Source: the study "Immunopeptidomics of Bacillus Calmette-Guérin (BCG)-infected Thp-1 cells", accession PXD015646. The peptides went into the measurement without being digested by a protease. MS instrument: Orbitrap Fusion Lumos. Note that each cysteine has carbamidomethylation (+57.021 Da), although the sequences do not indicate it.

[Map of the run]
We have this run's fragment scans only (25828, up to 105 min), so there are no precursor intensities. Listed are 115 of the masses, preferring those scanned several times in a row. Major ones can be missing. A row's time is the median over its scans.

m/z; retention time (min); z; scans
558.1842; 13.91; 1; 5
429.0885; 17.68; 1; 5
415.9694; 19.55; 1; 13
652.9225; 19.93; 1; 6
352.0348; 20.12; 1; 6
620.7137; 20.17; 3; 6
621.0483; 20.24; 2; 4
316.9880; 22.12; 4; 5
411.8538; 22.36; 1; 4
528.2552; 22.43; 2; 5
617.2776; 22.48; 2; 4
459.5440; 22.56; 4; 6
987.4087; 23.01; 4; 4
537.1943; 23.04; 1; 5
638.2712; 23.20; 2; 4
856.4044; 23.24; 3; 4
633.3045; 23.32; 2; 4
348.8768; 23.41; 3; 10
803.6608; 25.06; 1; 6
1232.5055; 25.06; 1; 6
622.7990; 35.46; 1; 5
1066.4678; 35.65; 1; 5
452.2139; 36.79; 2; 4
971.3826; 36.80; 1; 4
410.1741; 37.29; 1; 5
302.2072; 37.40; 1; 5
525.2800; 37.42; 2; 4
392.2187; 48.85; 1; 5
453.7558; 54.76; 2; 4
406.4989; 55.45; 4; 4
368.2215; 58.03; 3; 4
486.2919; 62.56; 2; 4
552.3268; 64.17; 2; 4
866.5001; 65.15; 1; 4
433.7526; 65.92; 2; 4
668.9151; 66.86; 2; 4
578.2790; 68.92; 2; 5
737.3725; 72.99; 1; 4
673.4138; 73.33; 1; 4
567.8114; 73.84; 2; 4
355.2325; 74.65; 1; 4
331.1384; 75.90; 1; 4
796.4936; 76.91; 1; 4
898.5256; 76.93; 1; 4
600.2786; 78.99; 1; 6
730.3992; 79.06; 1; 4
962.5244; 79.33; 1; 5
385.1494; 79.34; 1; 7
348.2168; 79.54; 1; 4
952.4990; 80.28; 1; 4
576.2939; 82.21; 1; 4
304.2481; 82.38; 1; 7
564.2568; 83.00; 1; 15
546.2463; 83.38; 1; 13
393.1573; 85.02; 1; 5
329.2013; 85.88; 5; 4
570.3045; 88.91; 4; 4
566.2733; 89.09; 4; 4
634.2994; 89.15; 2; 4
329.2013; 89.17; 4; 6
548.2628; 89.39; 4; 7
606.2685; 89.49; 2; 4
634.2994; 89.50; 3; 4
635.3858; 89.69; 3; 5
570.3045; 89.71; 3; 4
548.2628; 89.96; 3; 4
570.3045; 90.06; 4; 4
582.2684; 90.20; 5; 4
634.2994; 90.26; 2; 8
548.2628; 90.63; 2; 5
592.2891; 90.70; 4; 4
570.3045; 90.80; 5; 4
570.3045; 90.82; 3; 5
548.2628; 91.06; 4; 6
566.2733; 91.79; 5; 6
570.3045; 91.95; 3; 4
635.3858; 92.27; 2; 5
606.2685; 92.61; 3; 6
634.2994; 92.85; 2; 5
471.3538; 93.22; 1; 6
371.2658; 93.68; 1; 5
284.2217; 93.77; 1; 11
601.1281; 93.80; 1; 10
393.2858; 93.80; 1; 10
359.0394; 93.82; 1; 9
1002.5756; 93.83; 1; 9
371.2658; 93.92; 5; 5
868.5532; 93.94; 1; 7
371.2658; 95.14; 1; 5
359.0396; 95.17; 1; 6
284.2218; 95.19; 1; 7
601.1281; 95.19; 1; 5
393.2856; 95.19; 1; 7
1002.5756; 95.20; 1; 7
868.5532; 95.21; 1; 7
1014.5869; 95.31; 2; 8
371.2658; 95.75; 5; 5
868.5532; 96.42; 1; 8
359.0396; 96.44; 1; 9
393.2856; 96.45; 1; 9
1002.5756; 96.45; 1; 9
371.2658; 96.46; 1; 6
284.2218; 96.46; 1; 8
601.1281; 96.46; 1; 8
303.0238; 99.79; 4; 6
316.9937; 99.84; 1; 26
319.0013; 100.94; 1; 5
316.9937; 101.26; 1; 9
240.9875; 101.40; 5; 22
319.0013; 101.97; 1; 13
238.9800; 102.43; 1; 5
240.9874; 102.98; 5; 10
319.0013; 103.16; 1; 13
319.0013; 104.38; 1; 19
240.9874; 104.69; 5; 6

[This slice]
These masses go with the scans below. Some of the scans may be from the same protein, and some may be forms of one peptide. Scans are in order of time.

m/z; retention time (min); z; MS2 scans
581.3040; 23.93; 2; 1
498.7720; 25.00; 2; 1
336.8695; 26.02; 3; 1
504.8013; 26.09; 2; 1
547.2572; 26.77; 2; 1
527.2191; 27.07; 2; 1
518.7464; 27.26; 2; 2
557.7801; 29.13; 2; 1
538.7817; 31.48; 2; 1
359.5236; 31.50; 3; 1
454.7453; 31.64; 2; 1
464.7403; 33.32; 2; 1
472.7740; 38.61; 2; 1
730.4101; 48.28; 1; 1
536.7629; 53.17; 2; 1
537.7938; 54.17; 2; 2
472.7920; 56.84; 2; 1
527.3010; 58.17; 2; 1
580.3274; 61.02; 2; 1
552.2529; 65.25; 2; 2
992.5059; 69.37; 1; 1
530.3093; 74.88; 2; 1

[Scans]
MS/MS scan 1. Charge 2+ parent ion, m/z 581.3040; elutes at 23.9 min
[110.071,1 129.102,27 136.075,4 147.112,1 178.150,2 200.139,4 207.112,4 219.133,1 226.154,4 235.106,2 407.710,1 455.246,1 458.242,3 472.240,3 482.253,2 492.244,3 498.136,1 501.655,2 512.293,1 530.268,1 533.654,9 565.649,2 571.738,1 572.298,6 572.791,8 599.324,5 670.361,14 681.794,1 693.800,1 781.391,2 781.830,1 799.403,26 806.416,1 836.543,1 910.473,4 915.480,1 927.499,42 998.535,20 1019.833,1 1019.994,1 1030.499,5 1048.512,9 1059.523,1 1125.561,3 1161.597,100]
Ranking:
1. YAKEASRHSL (99%)
Labelled peaks: 219.133 -> y2; 512.293 -> y4; 599.324 -> y5; 670.361 -> y6; 799.403 -> y7; 927.499 -> y8; 998.535 -> y9; 235.106 -> b2; 492.244 -> b4; 806.416 -> b7; 472.240 -> b8^2; 1030.499 -> b9; 781.391 -> y7-H2O; 910.473 -> y8-NH3; 455.246 -> y8-H2O^2; 207.112 -> a2; 572.298 -> prec-H2O^2; 572.791 -> prec-NH3^2; 1161.597 -> prec; 200.139 -> internal-AK; 110.071 -> H immonium; 136.075 -> Y immonium

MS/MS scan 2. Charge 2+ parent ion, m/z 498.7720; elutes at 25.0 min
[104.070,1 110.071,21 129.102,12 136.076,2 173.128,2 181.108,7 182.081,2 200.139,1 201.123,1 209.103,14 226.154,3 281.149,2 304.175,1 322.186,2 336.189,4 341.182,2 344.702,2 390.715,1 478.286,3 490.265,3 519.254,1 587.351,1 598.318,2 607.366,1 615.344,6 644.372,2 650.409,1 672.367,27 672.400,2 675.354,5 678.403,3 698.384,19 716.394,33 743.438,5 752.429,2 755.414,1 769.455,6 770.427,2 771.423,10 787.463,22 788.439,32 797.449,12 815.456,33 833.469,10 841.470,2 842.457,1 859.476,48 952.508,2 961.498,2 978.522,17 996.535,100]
Ranking:
1. HAIRHTVY (99%)
Labelled peaks: 182.081 -> y1; 281.149 -> y2; 519.254 -> y4; 675.354 -> y5; 788.439 -> y6; 859.476 -> y7; 209.103 -> b2; 322.186 -> b3; 478.286 -> b4; 615.344 -> b5; 716.394 -> b6; 815.456 -> b7; 770.427 -> y6-H2O; 841.470 -> y7-H2O; 842.457 -> y7-NH3; 304.175 -> b3-H2O; 598.318 -> b5-NH3; 698.384 -> b6-H2O; 797.449 -> b7-H2O; 181.108 -> a2; 587.351 -> a5; 787.463 -> a7; 996.535 -> prec; 173.128 -> internal-TV-CO; 201.123 -> internal-TV; 110.071 -> H immonium; 136.076 -> Y immonium

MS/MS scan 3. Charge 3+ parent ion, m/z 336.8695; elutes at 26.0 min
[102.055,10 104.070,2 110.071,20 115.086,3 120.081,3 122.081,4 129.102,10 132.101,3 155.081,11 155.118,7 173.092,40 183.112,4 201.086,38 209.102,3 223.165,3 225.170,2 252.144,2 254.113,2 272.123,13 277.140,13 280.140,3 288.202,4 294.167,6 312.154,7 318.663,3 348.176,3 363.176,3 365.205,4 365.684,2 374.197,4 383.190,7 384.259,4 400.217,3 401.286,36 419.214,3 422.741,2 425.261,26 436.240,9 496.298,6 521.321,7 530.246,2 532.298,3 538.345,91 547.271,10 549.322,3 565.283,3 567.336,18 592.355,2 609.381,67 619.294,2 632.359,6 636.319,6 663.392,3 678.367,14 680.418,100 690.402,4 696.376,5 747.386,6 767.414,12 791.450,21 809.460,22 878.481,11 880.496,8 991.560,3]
Ranking:
1. KAEAAHRIL (99%)
Labelled peaks: 132.101 -> y1; 401.286 -> y3; 538.345 -> y4; 609.381 -> y5; 680.418 -> y6; 809.460 -> y7; 880.496 -> y8; 400.217 -> b4; 384.259 -> y3-NH3; 521.321 -> y4-NH3; 592.355 -> y5-NH3; 663.392 -> y6-NH3; 791.450 -> y7-H2O; 183.112 -> b2-NH3; 312.154 -> b3-NH3; 383.190 -> b4-NH3; 747.386 -> b7-NH3; 374.197 -> b7-NH3^2; 173.092 -> internal-AE-CO; 201.086 -> internal-AE; 209.102 -> internal-AH; 254.113 -> internal-AEA-H2O; 272.123 -> internal-AEA; 280.140 -> internal-AAH; 294.167 -> internal-HR; 365.205 -> internal-AHR; 436.240 -> internal-AAHR; 102.055 -> E immonium; 110.071 -> H immonium

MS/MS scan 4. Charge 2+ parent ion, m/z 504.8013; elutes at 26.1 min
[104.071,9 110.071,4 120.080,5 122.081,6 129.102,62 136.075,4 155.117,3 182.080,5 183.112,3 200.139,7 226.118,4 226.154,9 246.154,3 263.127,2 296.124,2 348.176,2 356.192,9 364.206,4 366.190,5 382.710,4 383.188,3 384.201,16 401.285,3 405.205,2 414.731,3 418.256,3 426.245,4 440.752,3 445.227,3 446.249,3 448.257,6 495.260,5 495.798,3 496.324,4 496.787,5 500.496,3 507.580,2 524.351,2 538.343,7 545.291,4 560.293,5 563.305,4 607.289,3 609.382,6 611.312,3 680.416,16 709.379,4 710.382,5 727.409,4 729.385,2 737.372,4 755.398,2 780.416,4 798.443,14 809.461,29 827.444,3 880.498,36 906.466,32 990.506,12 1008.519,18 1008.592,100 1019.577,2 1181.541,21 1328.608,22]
Same neutral mass as scan 3, in a different charge state and at about the same time. The peaks in common include that scan's y3, y4, y5, y6, y7 and y8.
Ranking:
1. KAEAAHRIL (99%)
Labelled peaks: 401.285 -> y3; 538.343 -> y4; 609.382 -> y5; 680.416 -> y6; 809.461 -> y7; 880.498 -> y8; 440.752 -> y8^2; 200.139 -> b2; 382.710 -> b7^2; 183.112 -> b2-NH3; 383.188 -> b4-NH3; 495.798 -> prec-H2O^2; 1008.592 -> prec; 110.071 -> H immonium

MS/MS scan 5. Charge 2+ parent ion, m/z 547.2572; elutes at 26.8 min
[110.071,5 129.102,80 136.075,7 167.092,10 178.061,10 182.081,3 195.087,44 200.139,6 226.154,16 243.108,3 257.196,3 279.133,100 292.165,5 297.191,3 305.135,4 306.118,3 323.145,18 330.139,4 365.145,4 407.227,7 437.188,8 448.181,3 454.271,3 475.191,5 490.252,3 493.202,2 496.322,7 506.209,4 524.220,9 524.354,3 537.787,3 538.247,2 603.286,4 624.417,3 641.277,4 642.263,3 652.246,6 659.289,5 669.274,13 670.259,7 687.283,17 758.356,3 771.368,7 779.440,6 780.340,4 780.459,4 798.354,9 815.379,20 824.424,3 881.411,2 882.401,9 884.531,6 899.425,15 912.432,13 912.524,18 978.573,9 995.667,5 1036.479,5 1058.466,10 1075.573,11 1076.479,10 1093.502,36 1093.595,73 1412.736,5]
Ranking:
1. GHQNSYKPY (99%)
Labelled peaks: 182.081 -> y1; 279.133 -> y2; 407.227 -> y3; 771.368 -> y6; 899.425 -> y7; 1036.479 -> y8; 195.087 -> b2; 323.145 -> b3; 437.188 -> b4; 524.220 -> b5; 687.283 -> b6; 815.379 -> b7; 912.432 -> b8; 881.411 -> y7-H2O; 882.401 -> y7-NH3; 305.135 -> b3-H2O; 306.118 -> b3-NH3; 506.209 -> b5-H2O; 669.274 -> b6-H2O; 670.259 -> b6-NH3; 798.354 -> b7-NH3; 167.092 -> a2; 659.289 -> a6; 538.247 -> prec-H2O^2; 1093.502 -> prec; 226.154 -> internal-KP; 243.108 -> internal-QN; 292.165 -> internal-YK; 330.139 -> internal-QNS; 365.145 -> internal-NSY; 493.202 -> internal-QNSY; 110.071 -> H immonium; 136.075 -> Y immonium

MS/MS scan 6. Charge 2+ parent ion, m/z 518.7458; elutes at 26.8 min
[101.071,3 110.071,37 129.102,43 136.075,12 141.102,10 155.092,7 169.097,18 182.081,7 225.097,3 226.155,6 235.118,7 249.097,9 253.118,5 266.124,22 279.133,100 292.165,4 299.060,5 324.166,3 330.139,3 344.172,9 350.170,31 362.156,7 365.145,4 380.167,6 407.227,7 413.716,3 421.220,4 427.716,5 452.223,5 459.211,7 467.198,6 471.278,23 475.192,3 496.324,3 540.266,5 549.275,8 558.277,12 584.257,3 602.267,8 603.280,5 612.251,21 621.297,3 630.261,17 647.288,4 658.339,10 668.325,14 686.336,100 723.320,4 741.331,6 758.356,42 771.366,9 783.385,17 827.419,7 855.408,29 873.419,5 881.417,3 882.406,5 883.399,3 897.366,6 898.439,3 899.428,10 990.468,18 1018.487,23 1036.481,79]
Against scan 5, this peptide measures about 57.02 Da lighter. Shared peaks include that scan's y1, y2, y3, y6 and y7. Shifted by that mass: scan 5's b3 to 266.124 (b2 here), b4 to 380.167 (b3 here), b5 to 467.198 (b4 here), b6 to 630.261 (b5 here), b7 to 758.356 (b6 here).
Ranking:
1. HQNSYKPY (99%)
Labelled peaks: 182.081 -> y1; 279.133 -> y2; 407.227 -> y3; 771.366 -> y6; 899.428 -> y7; 266.124 -> b2; 380.167 -> b3; 467.198 -> b4; 630.261 -> b5; 758.356 -> b6; 855.408 -> b7; 881.417 -> y7-H2O; 249.097 -> b2-NH3; 362.156 -> b3-H2O; 225.097 -> b4-H2O^2; 612.251 -> b5-H2O; 741.331 -> b6-NH3; 602.267 -> a5; 827.419 -> a7; 1036.481 -> prec; 330.139 -> internal-QNS; 365.145 -> internal-NSY; 101.071 -> Q immonium; 110.071 -> H immonium; 136.075 -> Y immonium
Probable second peptide in the scan: HPSHVQPAY [z=2] - 235.118 -> b2; 253.118 -> y2; 350.170 -> y3; 459.211 -> b4; 558.277 -> b5; 686.336 -> b6; 783.385 -> b7; 898.439 -> y8

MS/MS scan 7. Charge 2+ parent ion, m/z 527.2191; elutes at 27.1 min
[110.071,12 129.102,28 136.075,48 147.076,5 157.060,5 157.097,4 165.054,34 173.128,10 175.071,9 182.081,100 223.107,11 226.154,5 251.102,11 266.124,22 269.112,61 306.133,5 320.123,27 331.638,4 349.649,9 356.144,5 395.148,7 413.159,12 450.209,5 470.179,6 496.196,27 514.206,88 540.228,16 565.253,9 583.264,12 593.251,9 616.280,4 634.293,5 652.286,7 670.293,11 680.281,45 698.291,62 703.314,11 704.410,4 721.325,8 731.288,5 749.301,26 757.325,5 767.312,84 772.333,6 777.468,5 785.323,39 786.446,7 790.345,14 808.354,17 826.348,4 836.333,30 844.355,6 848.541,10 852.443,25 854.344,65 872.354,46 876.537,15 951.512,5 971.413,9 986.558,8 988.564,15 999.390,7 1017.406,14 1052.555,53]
Ranking:
1. HQM[Oxidation]TPSSSY (99%)
Labelled peaks: 182.081 -> y1; 269.112 -> y2; 356.144 -> y3; 540.228 -> y5; 266.124 -> b2; 413.159 -> b3; 514.206 -> b4; 306.133 -> b5^2; 698.291 -> b6; 349.649 -> b6^2; 785.323 -> b7; 872.354 -> b8; 251.102 -> y2-H2O; 395.148 -> b3-H2O; 450.209 -> b4-CH4SO; 496.196 -> b4-H2O; 593.251 -> b5-H2O; 634.293 -> b6-CH4SO; 680.281 -> b6-H2O; 721.325 -> b7-CH4SO; 767.312 -> b7-H2O; 808.354 -> b8-CH4SO; 854.344 -> b8-H2O; 670.293 -> a6; 757.325 -> a7; 844.355 -> a8; 147.076 -> internal-SS-CO; 157.060 -> internal-SS-H2O; 175.071 -> internal-SS; 110.071 -> H immonium; 136.075 -> Y immonium

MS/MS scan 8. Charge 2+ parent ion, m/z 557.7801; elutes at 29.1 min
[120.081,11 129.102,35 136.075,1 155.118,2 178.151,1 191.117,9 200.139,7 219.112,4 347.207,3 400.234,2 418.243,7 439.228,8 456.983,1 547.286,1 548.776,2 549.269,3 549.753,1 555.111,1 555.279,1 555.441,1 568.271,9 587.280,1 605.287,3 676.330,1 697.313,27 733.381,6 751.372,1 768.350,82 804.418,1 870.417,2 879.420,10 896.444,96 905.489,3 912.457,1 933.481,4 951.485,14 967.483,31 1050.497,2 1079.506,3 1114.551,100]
Ranking:
1. FAKAEETRY (99%)
Labelled peaks: 439.228 -> y3; 568.271 -> y4; 697.313 -> y5; 768.350 -> y6; 896.444 -> y7; 967.483 -> y8; 219.112 -> b2; 347.207 -> b3; 418.243 -> b4; 547.286 -> b5; 676.330 -> b6; 933.481 -> b8; 879.420 -> y7-NH3; 400.234 -> b4-H2O; 191.117 -> a2; 548.776 -> prec-H2O^2; 549.269 -> prec-NH3^2; 1114.551 -> prec; 200.139 -> internal-AK; 120.081 -> F immonium; 136.075 -> Y immonium

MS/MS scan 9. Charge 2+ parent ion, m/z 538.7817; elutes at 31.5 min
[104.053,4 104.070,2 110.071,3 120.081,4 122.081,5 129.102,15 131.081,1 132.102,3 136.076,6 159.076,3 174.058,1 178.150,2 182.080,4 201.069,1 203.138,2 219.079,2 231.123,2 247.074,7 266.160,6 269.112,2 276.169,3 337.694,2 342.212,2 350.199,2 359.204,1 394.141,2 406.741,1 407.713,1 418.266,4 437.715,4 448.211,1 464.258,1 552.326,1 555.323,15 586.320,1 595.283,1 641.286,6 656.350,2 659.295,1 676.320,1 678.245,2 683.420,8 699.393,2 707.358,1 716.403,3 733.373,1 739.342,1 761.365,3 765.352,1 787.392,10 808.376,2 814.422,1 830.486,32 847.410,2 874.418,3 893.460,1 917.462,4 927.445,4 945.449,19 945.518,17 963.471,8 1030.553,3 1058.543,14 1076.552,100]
Ranking:
1. MDFKHKSAL (99%)
Labelled peaks: 132.102 -> y1; 203.138 -> y2; 418.266 -> y4; 555.323 -> y5; 683.420 -> y6; 342.212 -> y6^2; 830.486 -> y7; 945.518 -> y8; 247.074 -> b2; 394.141 -> b3; 659.295 -> b5; 787.392 -> b6; 874.418 -> b7; 437.715 -> b7^2; 945.449 -> b8; 406.741 -> y7-H2O^2; 464.258 -> y8-H2O^2; 641.286 -> b5-H2O; 927.445 -> b8-H2O; 219.079 -> a2; 917.462 -> a8; 1076.552 -> prec; 131.081 -> internal-SA-CO; 159.076 -> internal-SA; 266.160 -> internal-KH; 276.169 -> internal-FK; 104.053 -> M immonium; 110.071 -> H immonium; 120.081 -> F immonium

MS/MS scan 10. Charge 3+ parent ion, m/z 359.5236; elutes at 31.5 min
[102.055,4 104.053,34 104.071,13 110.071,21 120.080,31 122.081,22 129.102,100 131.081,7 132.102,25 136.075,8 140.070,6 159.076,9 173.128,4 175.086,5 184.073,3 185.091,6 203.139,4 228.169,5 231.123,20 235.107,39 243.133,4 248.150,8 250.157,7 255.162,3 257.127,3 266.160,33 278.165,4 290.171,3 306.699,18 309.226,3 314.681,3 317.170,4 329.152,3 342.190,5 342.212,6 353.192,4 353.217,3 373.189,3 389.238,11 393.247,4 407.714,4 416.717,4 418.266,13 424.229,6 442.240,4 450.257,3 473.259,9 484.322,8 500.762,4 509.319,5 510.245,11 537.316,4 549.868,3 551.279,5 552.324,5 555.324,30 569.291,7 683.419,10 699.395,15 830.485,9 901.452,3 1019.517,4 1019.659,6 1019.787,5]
Same neutral mass as scan 9, in a different charge state and at about the same time. Recurring here: scan 9's y1, y2, y4, y5, y6, y6^2 and y7.
Ranking:
1. MDFKHKSAL (99%)
Labelled peaks: 132.102 -> y1; 203.139 -> y2; 290.171 -> y3; 418.266 -> y4; 555.324 -> y5; 278.165 -> y5^2; 683.419 -> y6; 342.212 -> y6^2; 830.485 -> y7; 473.259 -> y8^2; 537.316 -> y5-H2O; 353.192 -> internal-HKS; 424.229 -> internal-HKSA; 104.053 -> M immonium; 110.071 -> H immonium; 120.080 -> F immonium

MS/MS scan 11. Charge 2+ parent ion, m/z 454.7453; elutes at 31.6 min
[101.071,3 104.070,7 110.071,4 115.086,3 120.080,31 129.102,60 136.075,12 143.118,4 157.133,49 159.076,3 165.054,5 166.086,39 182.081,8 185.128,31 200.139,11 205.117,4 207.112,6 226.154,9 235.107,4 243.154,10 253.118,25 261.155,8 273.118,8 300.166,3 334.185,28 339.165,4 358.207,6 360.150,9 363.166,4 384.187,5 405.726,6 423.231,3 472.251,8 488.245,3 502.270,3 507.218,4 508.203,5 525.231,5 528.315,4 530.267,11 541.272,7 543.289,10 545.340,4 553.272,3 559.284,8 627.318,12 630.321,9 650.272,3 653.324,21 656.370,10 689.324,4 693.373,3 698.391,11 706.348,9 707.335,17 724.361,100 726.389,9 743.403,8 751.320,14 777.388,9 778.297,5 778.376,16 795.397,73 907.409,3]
Ranking:
1. LAAKSGQSF (99%)
Labelled peaks: 166.086 -> y1; 253.118 -> y2; 525.231 -> y5; 653.324 -> y6; 724.361 -> y7; 795.397 -> y8; 185.128 -> b2; 528.315 -> b6; 656.370 -> b7; 743.403 -> b8; 235.107 -> y2-H2O; 363.166 -> y3-H2O; 507.218 -> y5-H2O; 508.203 -> y5-NH3; 706.348 -> y7-H2O; 707.335 -> y7-NH3; 777.388 -> y8-H2O; 778.376 -> y8-NH3; 157.133 -> a2; 200.139 -> internal-AK; 273.118 -> internal-SGQ; 358.207 -> internal-AAKS; 360.150 -> internal-SGQS; 101.071 -> Q immonium; 120.080 -> F immonium

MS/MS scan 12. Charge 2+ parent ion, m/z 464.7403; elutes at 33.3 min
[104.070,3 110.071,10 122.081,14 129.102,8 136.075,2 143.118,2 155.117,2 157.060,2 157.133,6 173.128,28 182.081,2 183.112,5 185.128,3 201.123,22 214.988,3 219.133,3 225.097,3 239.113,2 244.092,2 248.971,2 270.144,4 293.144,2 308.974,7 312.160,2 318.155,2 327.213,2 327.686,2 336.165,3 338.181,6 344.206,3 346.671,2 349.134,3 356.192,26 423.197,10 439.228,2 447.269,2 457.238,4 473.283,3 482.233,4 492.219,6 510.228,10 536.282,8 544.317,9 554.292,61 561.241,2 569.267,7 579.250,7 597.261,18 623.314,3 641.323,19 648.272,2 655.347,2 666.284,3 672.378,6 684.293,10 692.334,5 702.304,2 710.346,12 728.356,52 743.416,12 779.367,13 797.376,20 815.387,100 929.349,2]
Ranking:
1. ISSSPTHSL (99%)
Labelled peaks: 219.133 -> y2; 356.192 -> y3; 457.238 -> y4; 554.292 -> y5; 641.323 -> y6; 728.356 -> y7; 815.387 -> y8; 201.123 -> b2; 710.346 -> b7; 797.376 -> b8; 338.181 -> y3-H2O; 439.228 -> y4-H2O; 536.282 -> y5-H2O; 623.314 -> y6-H2O; 312.160 -> y6-H2O^2; 183.112 -> b2-H2O; 270.144 -> b3-H2O; 692.334 -> b7-H2O; 346.671 -> b7-H2O^2; 779.367 -> b8-H2O; 173.128 -> a2; 225.097 -> internal-HS; 239.113 -> internal-TH; 318.155 -> internal-PTH-H2O; 336.165 -> internal-PTH; 423.197 -> internal-SPTH; 110.071 -> H immonium

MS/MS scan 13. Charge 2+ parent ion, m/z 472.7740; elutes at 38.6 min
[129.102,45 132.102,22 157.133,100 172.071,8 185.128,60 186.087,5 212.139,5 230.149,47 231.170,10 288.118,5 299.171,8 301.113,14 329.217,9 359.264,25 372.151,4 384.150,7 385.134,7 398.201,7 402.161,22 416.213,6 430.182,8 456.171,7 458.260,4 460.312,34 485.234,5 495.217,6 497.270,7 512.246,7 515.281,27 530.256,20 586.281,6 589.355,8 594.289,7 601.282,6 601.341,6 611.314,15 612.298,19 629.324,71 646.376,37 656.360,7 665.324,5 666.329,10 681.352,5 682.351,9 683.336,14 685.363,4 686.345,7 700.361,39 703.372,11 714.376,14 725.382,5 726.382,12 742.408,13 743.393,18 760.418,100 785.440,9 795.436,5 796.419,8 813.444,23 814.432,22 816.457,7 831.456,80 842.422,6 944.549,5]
Ranking:
1. IAGGGEKVTL (95%)
Labelled peaks: 132.102 -> y1; 460.312 -> y4; 589.355 -> y5; 646.376 -> y6; 760.418 -> y8; 831.456 -> y9; 185.128 -> b2; 299.171 -> b4; 485.234 -> b6; 813.444 -> b9; 742.408 -> y8-H2O; 743.393 -> y8-NH3; 814.432 -> y9-NH3; 795.436 -> b9-H2O; 796.419 -> b9-NH3; 157.133 -> a2; 172.071 -> internal-GGG; 186.087 -> internal-AGG; 301.113 -> internal-GGGE; 329.217 -> internal-KVT; 458.260 -> internal-EKVT

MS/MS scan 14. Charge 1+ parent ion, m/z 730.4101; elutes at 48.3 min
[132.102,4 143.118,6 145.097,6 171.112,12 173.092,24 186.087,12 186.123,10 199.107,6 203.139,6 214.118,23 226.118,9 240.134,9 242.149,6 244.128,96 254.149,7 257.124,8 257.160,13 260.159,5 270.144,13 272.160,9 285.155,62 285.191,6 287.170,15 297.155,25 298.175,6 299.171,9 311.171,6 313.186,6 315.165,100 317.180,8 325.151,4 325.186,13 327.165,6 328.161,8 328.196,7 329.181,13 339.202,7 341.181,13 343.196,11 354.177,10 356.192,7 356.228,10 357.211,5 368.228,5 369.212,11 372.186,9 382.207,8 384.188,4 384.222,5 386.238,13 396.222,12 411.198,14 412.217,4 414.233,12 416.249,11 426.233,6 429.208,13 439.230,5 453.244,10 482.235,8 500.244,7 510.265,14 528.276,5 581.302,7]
Ranking:
1. TAAAVGGAL (99%)
Labelled peaks: 132.102 -> y1; 203.139 -> y2; 260.159 -> y3; 317.180 -> y4; 416.249 -> y5; 173.092 -> b2; 244.128 -> b3; 315.165 -> b4; 414.233 -> b5; 528.276 -> b7; 242.149 -> y3-H2O; 299.171 -> y4-H2O; 297.155 -> b4-H2O; 396.222 -> b5-H2O; 453.244 -> b6-H2O; 510.265 -> b7-H2O; 581.302 -> b8-H2O; 145.097 -> a2; 287.170 -> a4; 386.238 -> a5; 143.118 -> internal-AV-CO; 171.112 -> internal-AV; 186.087 -> internal-GGA; 214.118 -> internal-AAA; 285.155 -> internal-AVGG; 313.186 -> internal-AAAV

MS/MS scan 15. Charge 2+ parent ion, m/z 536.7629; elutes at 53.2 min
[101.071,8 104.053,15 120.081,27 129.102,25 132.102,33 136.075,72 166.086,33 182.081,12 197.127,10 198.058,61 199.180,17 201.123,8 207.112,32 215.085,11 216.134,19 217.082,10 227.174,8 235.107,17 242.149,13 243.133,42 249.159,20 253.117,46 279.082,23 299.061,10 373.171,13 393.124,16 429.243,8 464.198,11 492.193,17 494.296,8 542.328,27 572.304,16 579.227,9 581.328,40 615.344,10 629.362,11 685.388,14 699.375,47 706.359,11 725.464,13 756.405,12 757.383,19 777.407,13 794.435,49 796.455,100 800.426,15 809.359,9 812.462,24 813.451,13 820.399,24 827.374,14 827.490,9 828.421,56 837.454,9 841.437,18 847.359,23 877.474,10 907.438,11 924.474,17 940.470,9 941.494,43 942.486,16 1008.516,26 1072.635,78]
Ranking:
1. M[Oxidation]MNVSKISF (65%)
2. MM[Oxidation]NVSKISF (35%)
These differ only in where the modification sits.
Labelled peaks (first sequence): 166.086 -> y1; 253.117 -> y2; 494.296 -> y4; 581.328 -> y5; 794.435 -> y7; 279.082 -> b2; 393.124 -> b3; 492.193 -> b4; 579.227 -> b5; 820.399 -> b7; 907.438 -> b8; 235.107 -> y2-H2O; 777.407 -> y7-NH3; 215.085 -> b2-CH4SO; 756.405 -> b7-CH4SO; 464.198 -> a4; 429.243 -> internal-NVSK; 104.053 -> M immonium; 120.081 -> F immonium

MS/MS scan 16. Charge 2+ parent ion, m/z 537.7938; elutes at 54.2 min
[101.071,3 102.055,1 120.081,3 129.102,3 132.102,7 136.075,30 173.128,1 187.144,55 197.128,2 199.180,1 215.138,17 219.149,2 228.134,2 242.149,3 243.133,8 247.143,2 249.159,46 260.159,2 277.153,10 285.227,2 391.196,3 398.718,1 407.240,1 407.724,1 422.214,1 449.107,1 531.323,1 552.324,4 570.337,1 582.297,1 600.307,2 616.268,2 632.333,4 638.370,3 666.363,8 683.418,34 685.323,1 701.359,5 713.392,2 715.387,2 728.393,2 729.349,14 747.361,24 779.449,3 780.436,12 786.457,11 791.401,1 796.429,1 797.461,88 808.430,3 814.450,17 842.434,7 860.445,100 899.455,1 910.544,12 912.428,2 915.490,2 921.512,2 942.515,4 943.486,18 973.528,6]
Ranking:
1. TLLDRNTEL (99%)
Labelled peaks: 132.102 -> y1; 632.333 -> y5; 747.361 -> y6; 860.445 -> y7; 973.528 -> y8; 215.138 -> b2; 713.392 -> b6; 407.724 -> b7^2; 943.486 -> b8; 243.133 -> y2-H2O; 729.349 -> y6-H2O; 842.434 -> y7-H2O; 422.214 -> y7-NH3^2; 197.128 -> b2-H2O; 796.429 -> b7-H2O; 398.718 -> b7-H2O^2; 187.144 -> a2; 915.490 -> a8; 102.055 -> E immonium

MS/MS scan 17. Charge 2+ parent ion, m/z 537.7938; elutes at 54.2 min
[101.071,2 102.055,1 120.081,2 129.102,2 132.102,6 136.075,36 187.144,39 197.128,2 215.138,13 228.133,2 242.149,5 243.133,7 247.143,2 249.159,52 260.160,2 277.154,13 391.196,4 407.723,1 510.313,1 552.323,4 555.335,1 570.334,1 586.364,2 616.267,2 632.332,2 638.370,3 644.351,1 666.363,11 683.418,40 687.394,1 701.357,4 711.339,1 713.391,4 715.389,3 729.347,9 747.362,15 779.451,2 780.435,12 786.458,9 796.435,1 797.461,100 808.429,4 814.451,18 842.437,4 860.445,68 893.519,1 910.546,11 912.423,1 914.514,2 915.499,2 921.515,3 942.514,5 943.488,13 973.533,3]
Same precursor as scan 16 and at about the same time. Recurring here: scan 16's b6, b7^2, b8, y1, y5, y6, y7 and y8.
Ranking:
1. TLLDRNTEL (99%)
Labelled peaks: 132.102 -> y1; 632.332 -> y5; 747.362 -> y6; 860.445 -> y7; 973.533 -> y8; 215.138 -> b2; 713.391 -> b6; 407.723 -> b7^2; 943.488 -> b8; 243.133 -> y2-H2O; 729.347 -> y6-H2O; 842.437 -> y7-H2O; 197.128 -> b2-H2O; 796.435 -> b7-H2O; 187.144 -> a2; 102.055 -> E immonium

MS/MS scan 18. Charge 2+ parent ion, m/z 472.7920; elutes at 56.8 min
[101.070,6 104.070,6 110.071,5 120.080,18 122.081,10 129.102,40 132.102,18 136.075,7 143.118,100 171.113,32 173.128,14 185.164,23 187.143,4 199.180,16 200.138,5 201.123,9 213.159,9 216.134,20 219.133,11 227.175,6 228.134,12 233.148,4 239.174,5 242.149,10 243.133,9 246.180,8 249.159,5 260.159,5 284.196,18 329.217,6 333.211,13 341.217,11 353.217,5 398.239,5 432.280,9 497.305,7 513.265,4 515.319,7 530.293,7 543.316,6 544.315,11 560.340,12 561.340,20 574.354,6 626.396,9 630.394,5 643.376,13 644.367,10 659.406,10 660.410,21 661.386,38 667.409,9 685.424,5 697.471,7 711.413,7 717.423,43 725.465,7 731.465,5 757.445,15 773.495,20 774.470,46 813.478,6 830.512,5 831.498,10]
Ranking:
1. GLLSKSVQL (99%)
Labelled peaks: 132.102 -> y1; 260.159 -> y2; 574.354 -> y5; 661.386 -> y6; 774.470 -> y7; 171.113 -> b2; 284.196 -> b3; 685.424 -> b7; 813.478 -> b8; 242.149 -> y2-H2O; 243.133 -> y2-NH3; 341.217 -> y3-H2O; 643.376 -> y6-H2O; 757.445 -> y7-NH3; 353.217 -> b4-H2O; 667.409 -> b7-H2O; 398.239 -> b8-H2O^2; 143.118 -> a2; 329.217 -> internal-LSK; 101.070 -> Q immonium

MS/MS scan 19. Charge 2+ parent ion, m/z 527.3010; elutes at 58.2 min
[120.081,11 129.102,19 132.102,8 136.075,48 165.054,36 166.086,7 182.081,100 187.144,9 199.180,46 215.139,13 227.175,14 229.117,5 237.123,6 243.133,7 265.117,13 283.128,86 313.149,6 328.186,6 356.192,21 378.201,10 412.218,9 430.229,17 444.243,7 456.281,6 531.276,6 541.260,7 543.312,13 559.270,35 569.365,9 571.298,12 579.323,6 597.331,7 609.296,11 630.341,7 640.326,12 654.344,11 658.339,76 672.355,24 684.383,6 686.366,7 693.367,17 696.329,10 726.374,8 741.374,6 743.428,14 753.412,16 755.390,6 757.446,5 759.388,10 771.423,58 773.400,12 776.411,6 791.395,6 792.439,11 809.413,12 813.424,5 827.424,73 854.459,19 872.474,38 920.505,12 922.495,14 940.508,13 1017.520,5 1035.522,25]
Ranking:
1. LLTEQIHSL (99%)
Labelled peaks: 132.102 -> y1; 356.192 -> y3; 597.331 -> y5; 726.374 -> y6; 827.424 -> y7; 940.508 -> y8; 227.175 -> b2; 922.495 -> b8; 579.323 -> y5-H2O; 809.413 -> y7-H2O; 199.180 -> a2

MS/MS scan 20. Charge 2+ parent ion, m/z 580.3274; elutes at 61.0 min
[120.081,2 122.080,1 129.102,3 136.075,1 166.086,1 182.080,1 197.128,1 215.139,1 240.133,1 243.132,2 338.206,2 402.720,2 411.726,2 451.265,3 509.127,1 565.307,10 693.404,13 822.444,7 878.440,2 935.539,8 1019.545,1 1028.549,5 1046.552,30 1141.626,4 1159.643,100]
Ranking:
1. [Gln->pyro-Glu]-QLLEKNYRI (99%)
Labelled peaks: 451.265 -> y3; 565.307 -> y4; 693.404 -> y5; 822.444 -> y6; 411.726 -> y6^2; 338.206 -> b3; 1028.549 -> b8; 402.720 -> y6-H2O^2; 197.128 -> a2; 1159.643 -> prec; 136.075 -> Y immonium

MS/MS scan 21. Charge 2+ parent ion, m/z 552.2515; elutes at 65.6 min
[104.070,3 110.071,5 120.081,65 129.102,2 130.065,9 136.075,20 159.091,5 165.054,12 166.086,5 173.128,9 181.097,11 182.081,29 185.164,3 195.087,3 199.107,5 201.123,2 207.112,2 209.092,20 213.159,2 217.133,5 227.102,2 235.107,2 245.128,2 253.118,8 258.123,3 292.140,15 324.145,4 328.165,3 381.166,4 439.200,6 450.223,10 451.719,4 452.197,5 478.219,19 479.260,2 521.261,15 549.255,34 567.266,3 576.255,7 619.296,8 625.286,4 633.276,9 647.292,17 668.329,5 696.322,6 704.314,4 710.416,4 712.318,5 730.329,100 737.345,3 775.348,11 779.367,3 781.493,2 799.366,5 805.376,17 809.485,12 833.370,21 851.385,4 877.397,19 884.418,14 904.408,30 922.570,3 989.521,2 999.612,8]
Ranking:
1. EPFPGHWAY (99%)
Labelled peaks: 182.081 -> y1; 253.118 -> y2; 439.200 -> y3; 576.255 -> y4; 633.276 -> y5; 730.329 -> y6; 877.397 -> y7; 227.102 -> b2; 851.385 -> b7; 235.107 -> y2-H2O; 209.092 -> b2-H2O; 647.292 -> b6-H2O; 833.370 -> b7-H2O; 904.408 -> b8-H2O; 199.107 -> a2; 195.087 -> internal-GH; 217.133 -> internal-PF-CO; 245.128 -> internal-PF; 258.123 -> internal-WA; 292.140 -> internal-PGH; 324.145 -> internal-HW; 381.166 -> internal-GHW; 478.219 -> internal-PGHW; 549.255 -> internal-PGHWA; 110.071 -> H immonium; 120.081 -> F immonium; 136.075 -> Y immonium; 159.091 -> W immonium

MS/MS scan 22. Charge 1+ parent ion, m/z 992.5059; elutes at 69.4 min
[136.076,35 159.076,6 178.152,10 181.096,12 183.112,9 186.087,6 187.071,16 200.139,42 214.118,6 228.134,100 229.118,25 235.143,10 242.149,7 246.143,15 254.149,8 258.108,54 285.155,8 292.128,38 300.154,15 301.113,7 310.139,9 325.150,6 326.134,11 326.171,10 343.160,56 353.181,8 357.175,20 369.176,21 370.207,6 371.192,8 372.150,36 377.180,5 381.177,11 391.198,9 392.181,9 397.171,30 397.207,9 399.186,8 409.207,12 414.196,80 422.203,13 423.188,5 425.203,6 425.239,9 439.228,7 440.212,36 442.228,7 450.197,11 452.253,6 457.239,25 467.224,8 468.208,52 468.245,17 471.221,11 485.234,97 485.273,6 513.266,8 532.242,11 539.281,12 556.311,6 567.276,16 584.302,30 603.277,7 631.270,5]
Ranking:
1. NLDAAVYQV (99%)
Labelled peaks: 246.143 -> y2; 409.207 -> y3; 228.134 -> b2; 343.160 -> b3; 414.196 -> b4; 485.234 -> b5; 584.302 -> b6; 391.198 -> y3-H2O; 397.171 -> b4-NH3; 467.224 -> b5-H2O; 468.208 -> b5-NH3; 567.276 -> b6-NH3; 200.139 -> a2; 457.239 -> a5; 556.311 -> a6; 159.076 -> internal-DA-CO; 187.071 -> internal-DA; 229.118 -> internal-LD; 242.149 -> internal-AAV; 258.108 -> internal-DAA; 292.128 -> internal-YQ; 300.154 -> internal-LDA; 357.175 -> internal-DAAV; 371.192 -> internal-LDAA; 136.076 -> Y immonium

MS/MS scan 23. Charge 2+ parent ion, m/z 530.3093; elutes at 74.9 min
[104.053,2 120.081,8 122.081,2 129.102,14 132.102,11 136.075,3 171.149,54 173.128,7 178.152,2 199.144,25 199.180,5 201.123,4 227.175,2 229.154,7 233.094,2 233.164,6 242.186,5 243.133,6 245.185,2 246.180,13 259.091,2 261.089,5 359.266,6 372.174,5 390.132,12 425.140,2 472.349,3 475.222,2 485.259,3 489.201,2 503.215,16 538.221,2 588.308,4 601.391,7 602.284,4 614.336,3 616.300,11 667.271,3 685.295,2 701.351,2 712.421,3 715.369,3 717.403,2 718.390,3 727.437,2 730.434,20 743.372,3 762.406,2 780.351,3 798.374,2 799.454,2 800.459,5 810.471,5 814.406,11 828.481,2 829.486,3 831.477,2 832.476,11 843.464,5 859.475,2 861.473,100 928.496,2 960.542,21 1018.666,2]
Ranking:
1. VVMEELLKV (99%)
Labelled peaks: 246.180 -> y2; 359.266 -> y3; 472.349 -> y4; 601.391 -> y5; 730.434 -> y6; 861.473 -> y7; 960.542 -> y8; 199.144 -> b2; 701.351 -> b6; 229.154 -> y2-NH3; 712.421 -> y6-H2O; 843.464 -> y7-H2O; 171.149 -> a2; 199.180 -> internal-LL-CO; 227.175 -> internal-LL; 233.094 -> internal-ME-CO; 242.186 -> internal-LK; 243.133 -> internal-EL; 259.091 -> internal-EE; 261.089 -> internal-ME; 372.174 -> internal-EEL; 390.132 -> internal-MEE; 485.259 -> internal-EELL; 489.201 -> internal-VMEE; 503.215 -> internal-MEEL; 104.053 -> M immonium

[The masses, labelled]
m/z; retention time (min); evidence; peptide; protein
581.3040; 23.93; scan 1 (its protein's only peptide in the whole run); YAKEASRHSL; ENTR1 (rests on one peptide)
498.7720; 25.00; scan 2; HAIRHTVY; CYFIP1
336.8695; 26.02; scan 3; KAEAAHRIL; NCOR2
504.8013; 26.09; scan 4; KAEAAHRIL; NCOR2
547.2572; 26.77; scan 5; GHQNSYKPY; HNRNPD
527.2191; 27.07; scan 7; HQM[Oxidation]TPSSSY; MED12
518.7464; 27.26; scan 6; HQNSYKPY; HNRNPD
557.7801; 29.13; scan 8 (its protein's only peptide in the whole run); FAKAEETRY; RBM15B (rests on one peptide)
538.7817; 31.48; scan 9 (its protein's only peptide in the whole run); MDFKHKSAL; ZBTB6 (rests on one peptide)
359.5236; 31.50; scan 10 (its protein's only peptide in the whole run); MDFKHKSAL; ZBTB6 (rests on one peptide)
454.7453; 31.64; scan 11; LAAKSGQSF; NSD1
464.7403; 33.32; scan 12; ISSSPTHSL; DOCK2
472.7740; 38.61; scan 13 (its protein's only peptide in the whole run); IAGGGEKVTL; LLM class F420-dependent oxidoreductase (A0A329MDS4) (rests on one peptide)
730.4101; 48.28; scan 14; TAAAVGGAL; FCGRT
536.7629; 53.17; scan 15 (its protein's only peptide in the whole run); M[Oxidation]MNVSKISF (site uncertain); SLC38A2 (rests on one peptide)
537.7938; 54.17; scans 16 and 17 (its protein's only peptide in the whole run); TLLDRNTEL; CDR2 (rests on one peptide)
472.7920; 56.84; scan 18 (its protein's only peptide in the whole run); GLLSKSVQL; HPSE (rests on one peptide)
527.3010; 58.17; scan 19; LLTEQIHSL; GOLGB1
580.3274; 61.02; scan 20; [Gln->pyro-Glu]-QLLEKNYRI; DIMT1
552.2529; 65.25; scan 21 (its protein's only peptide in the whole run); EPFPGHWAY; ATR (rests on one peptide)
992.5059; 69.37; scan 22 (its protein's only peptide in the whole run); NLDAAVYQV; SLC35A1 (rests on one peptide)
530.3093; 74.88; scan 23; VVMEELLKV; CYFIP1

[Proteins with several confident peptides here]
- Scans 2 and 23: 2 peptides of Cytoplasmic FMR1-interacting protein 1 (CYFIP1, Q7L576, Homo sapiens). These scans cover residues 474-481 and 928-936 of its 1253 residues.
- Scans 5 and 6: 2 peptides of Heterogeneous nuclear ribonucleoprotein D0 (HNRNPD, Q14103, Homo sapiens). These scans cover residues 347-355 of its 355 residues.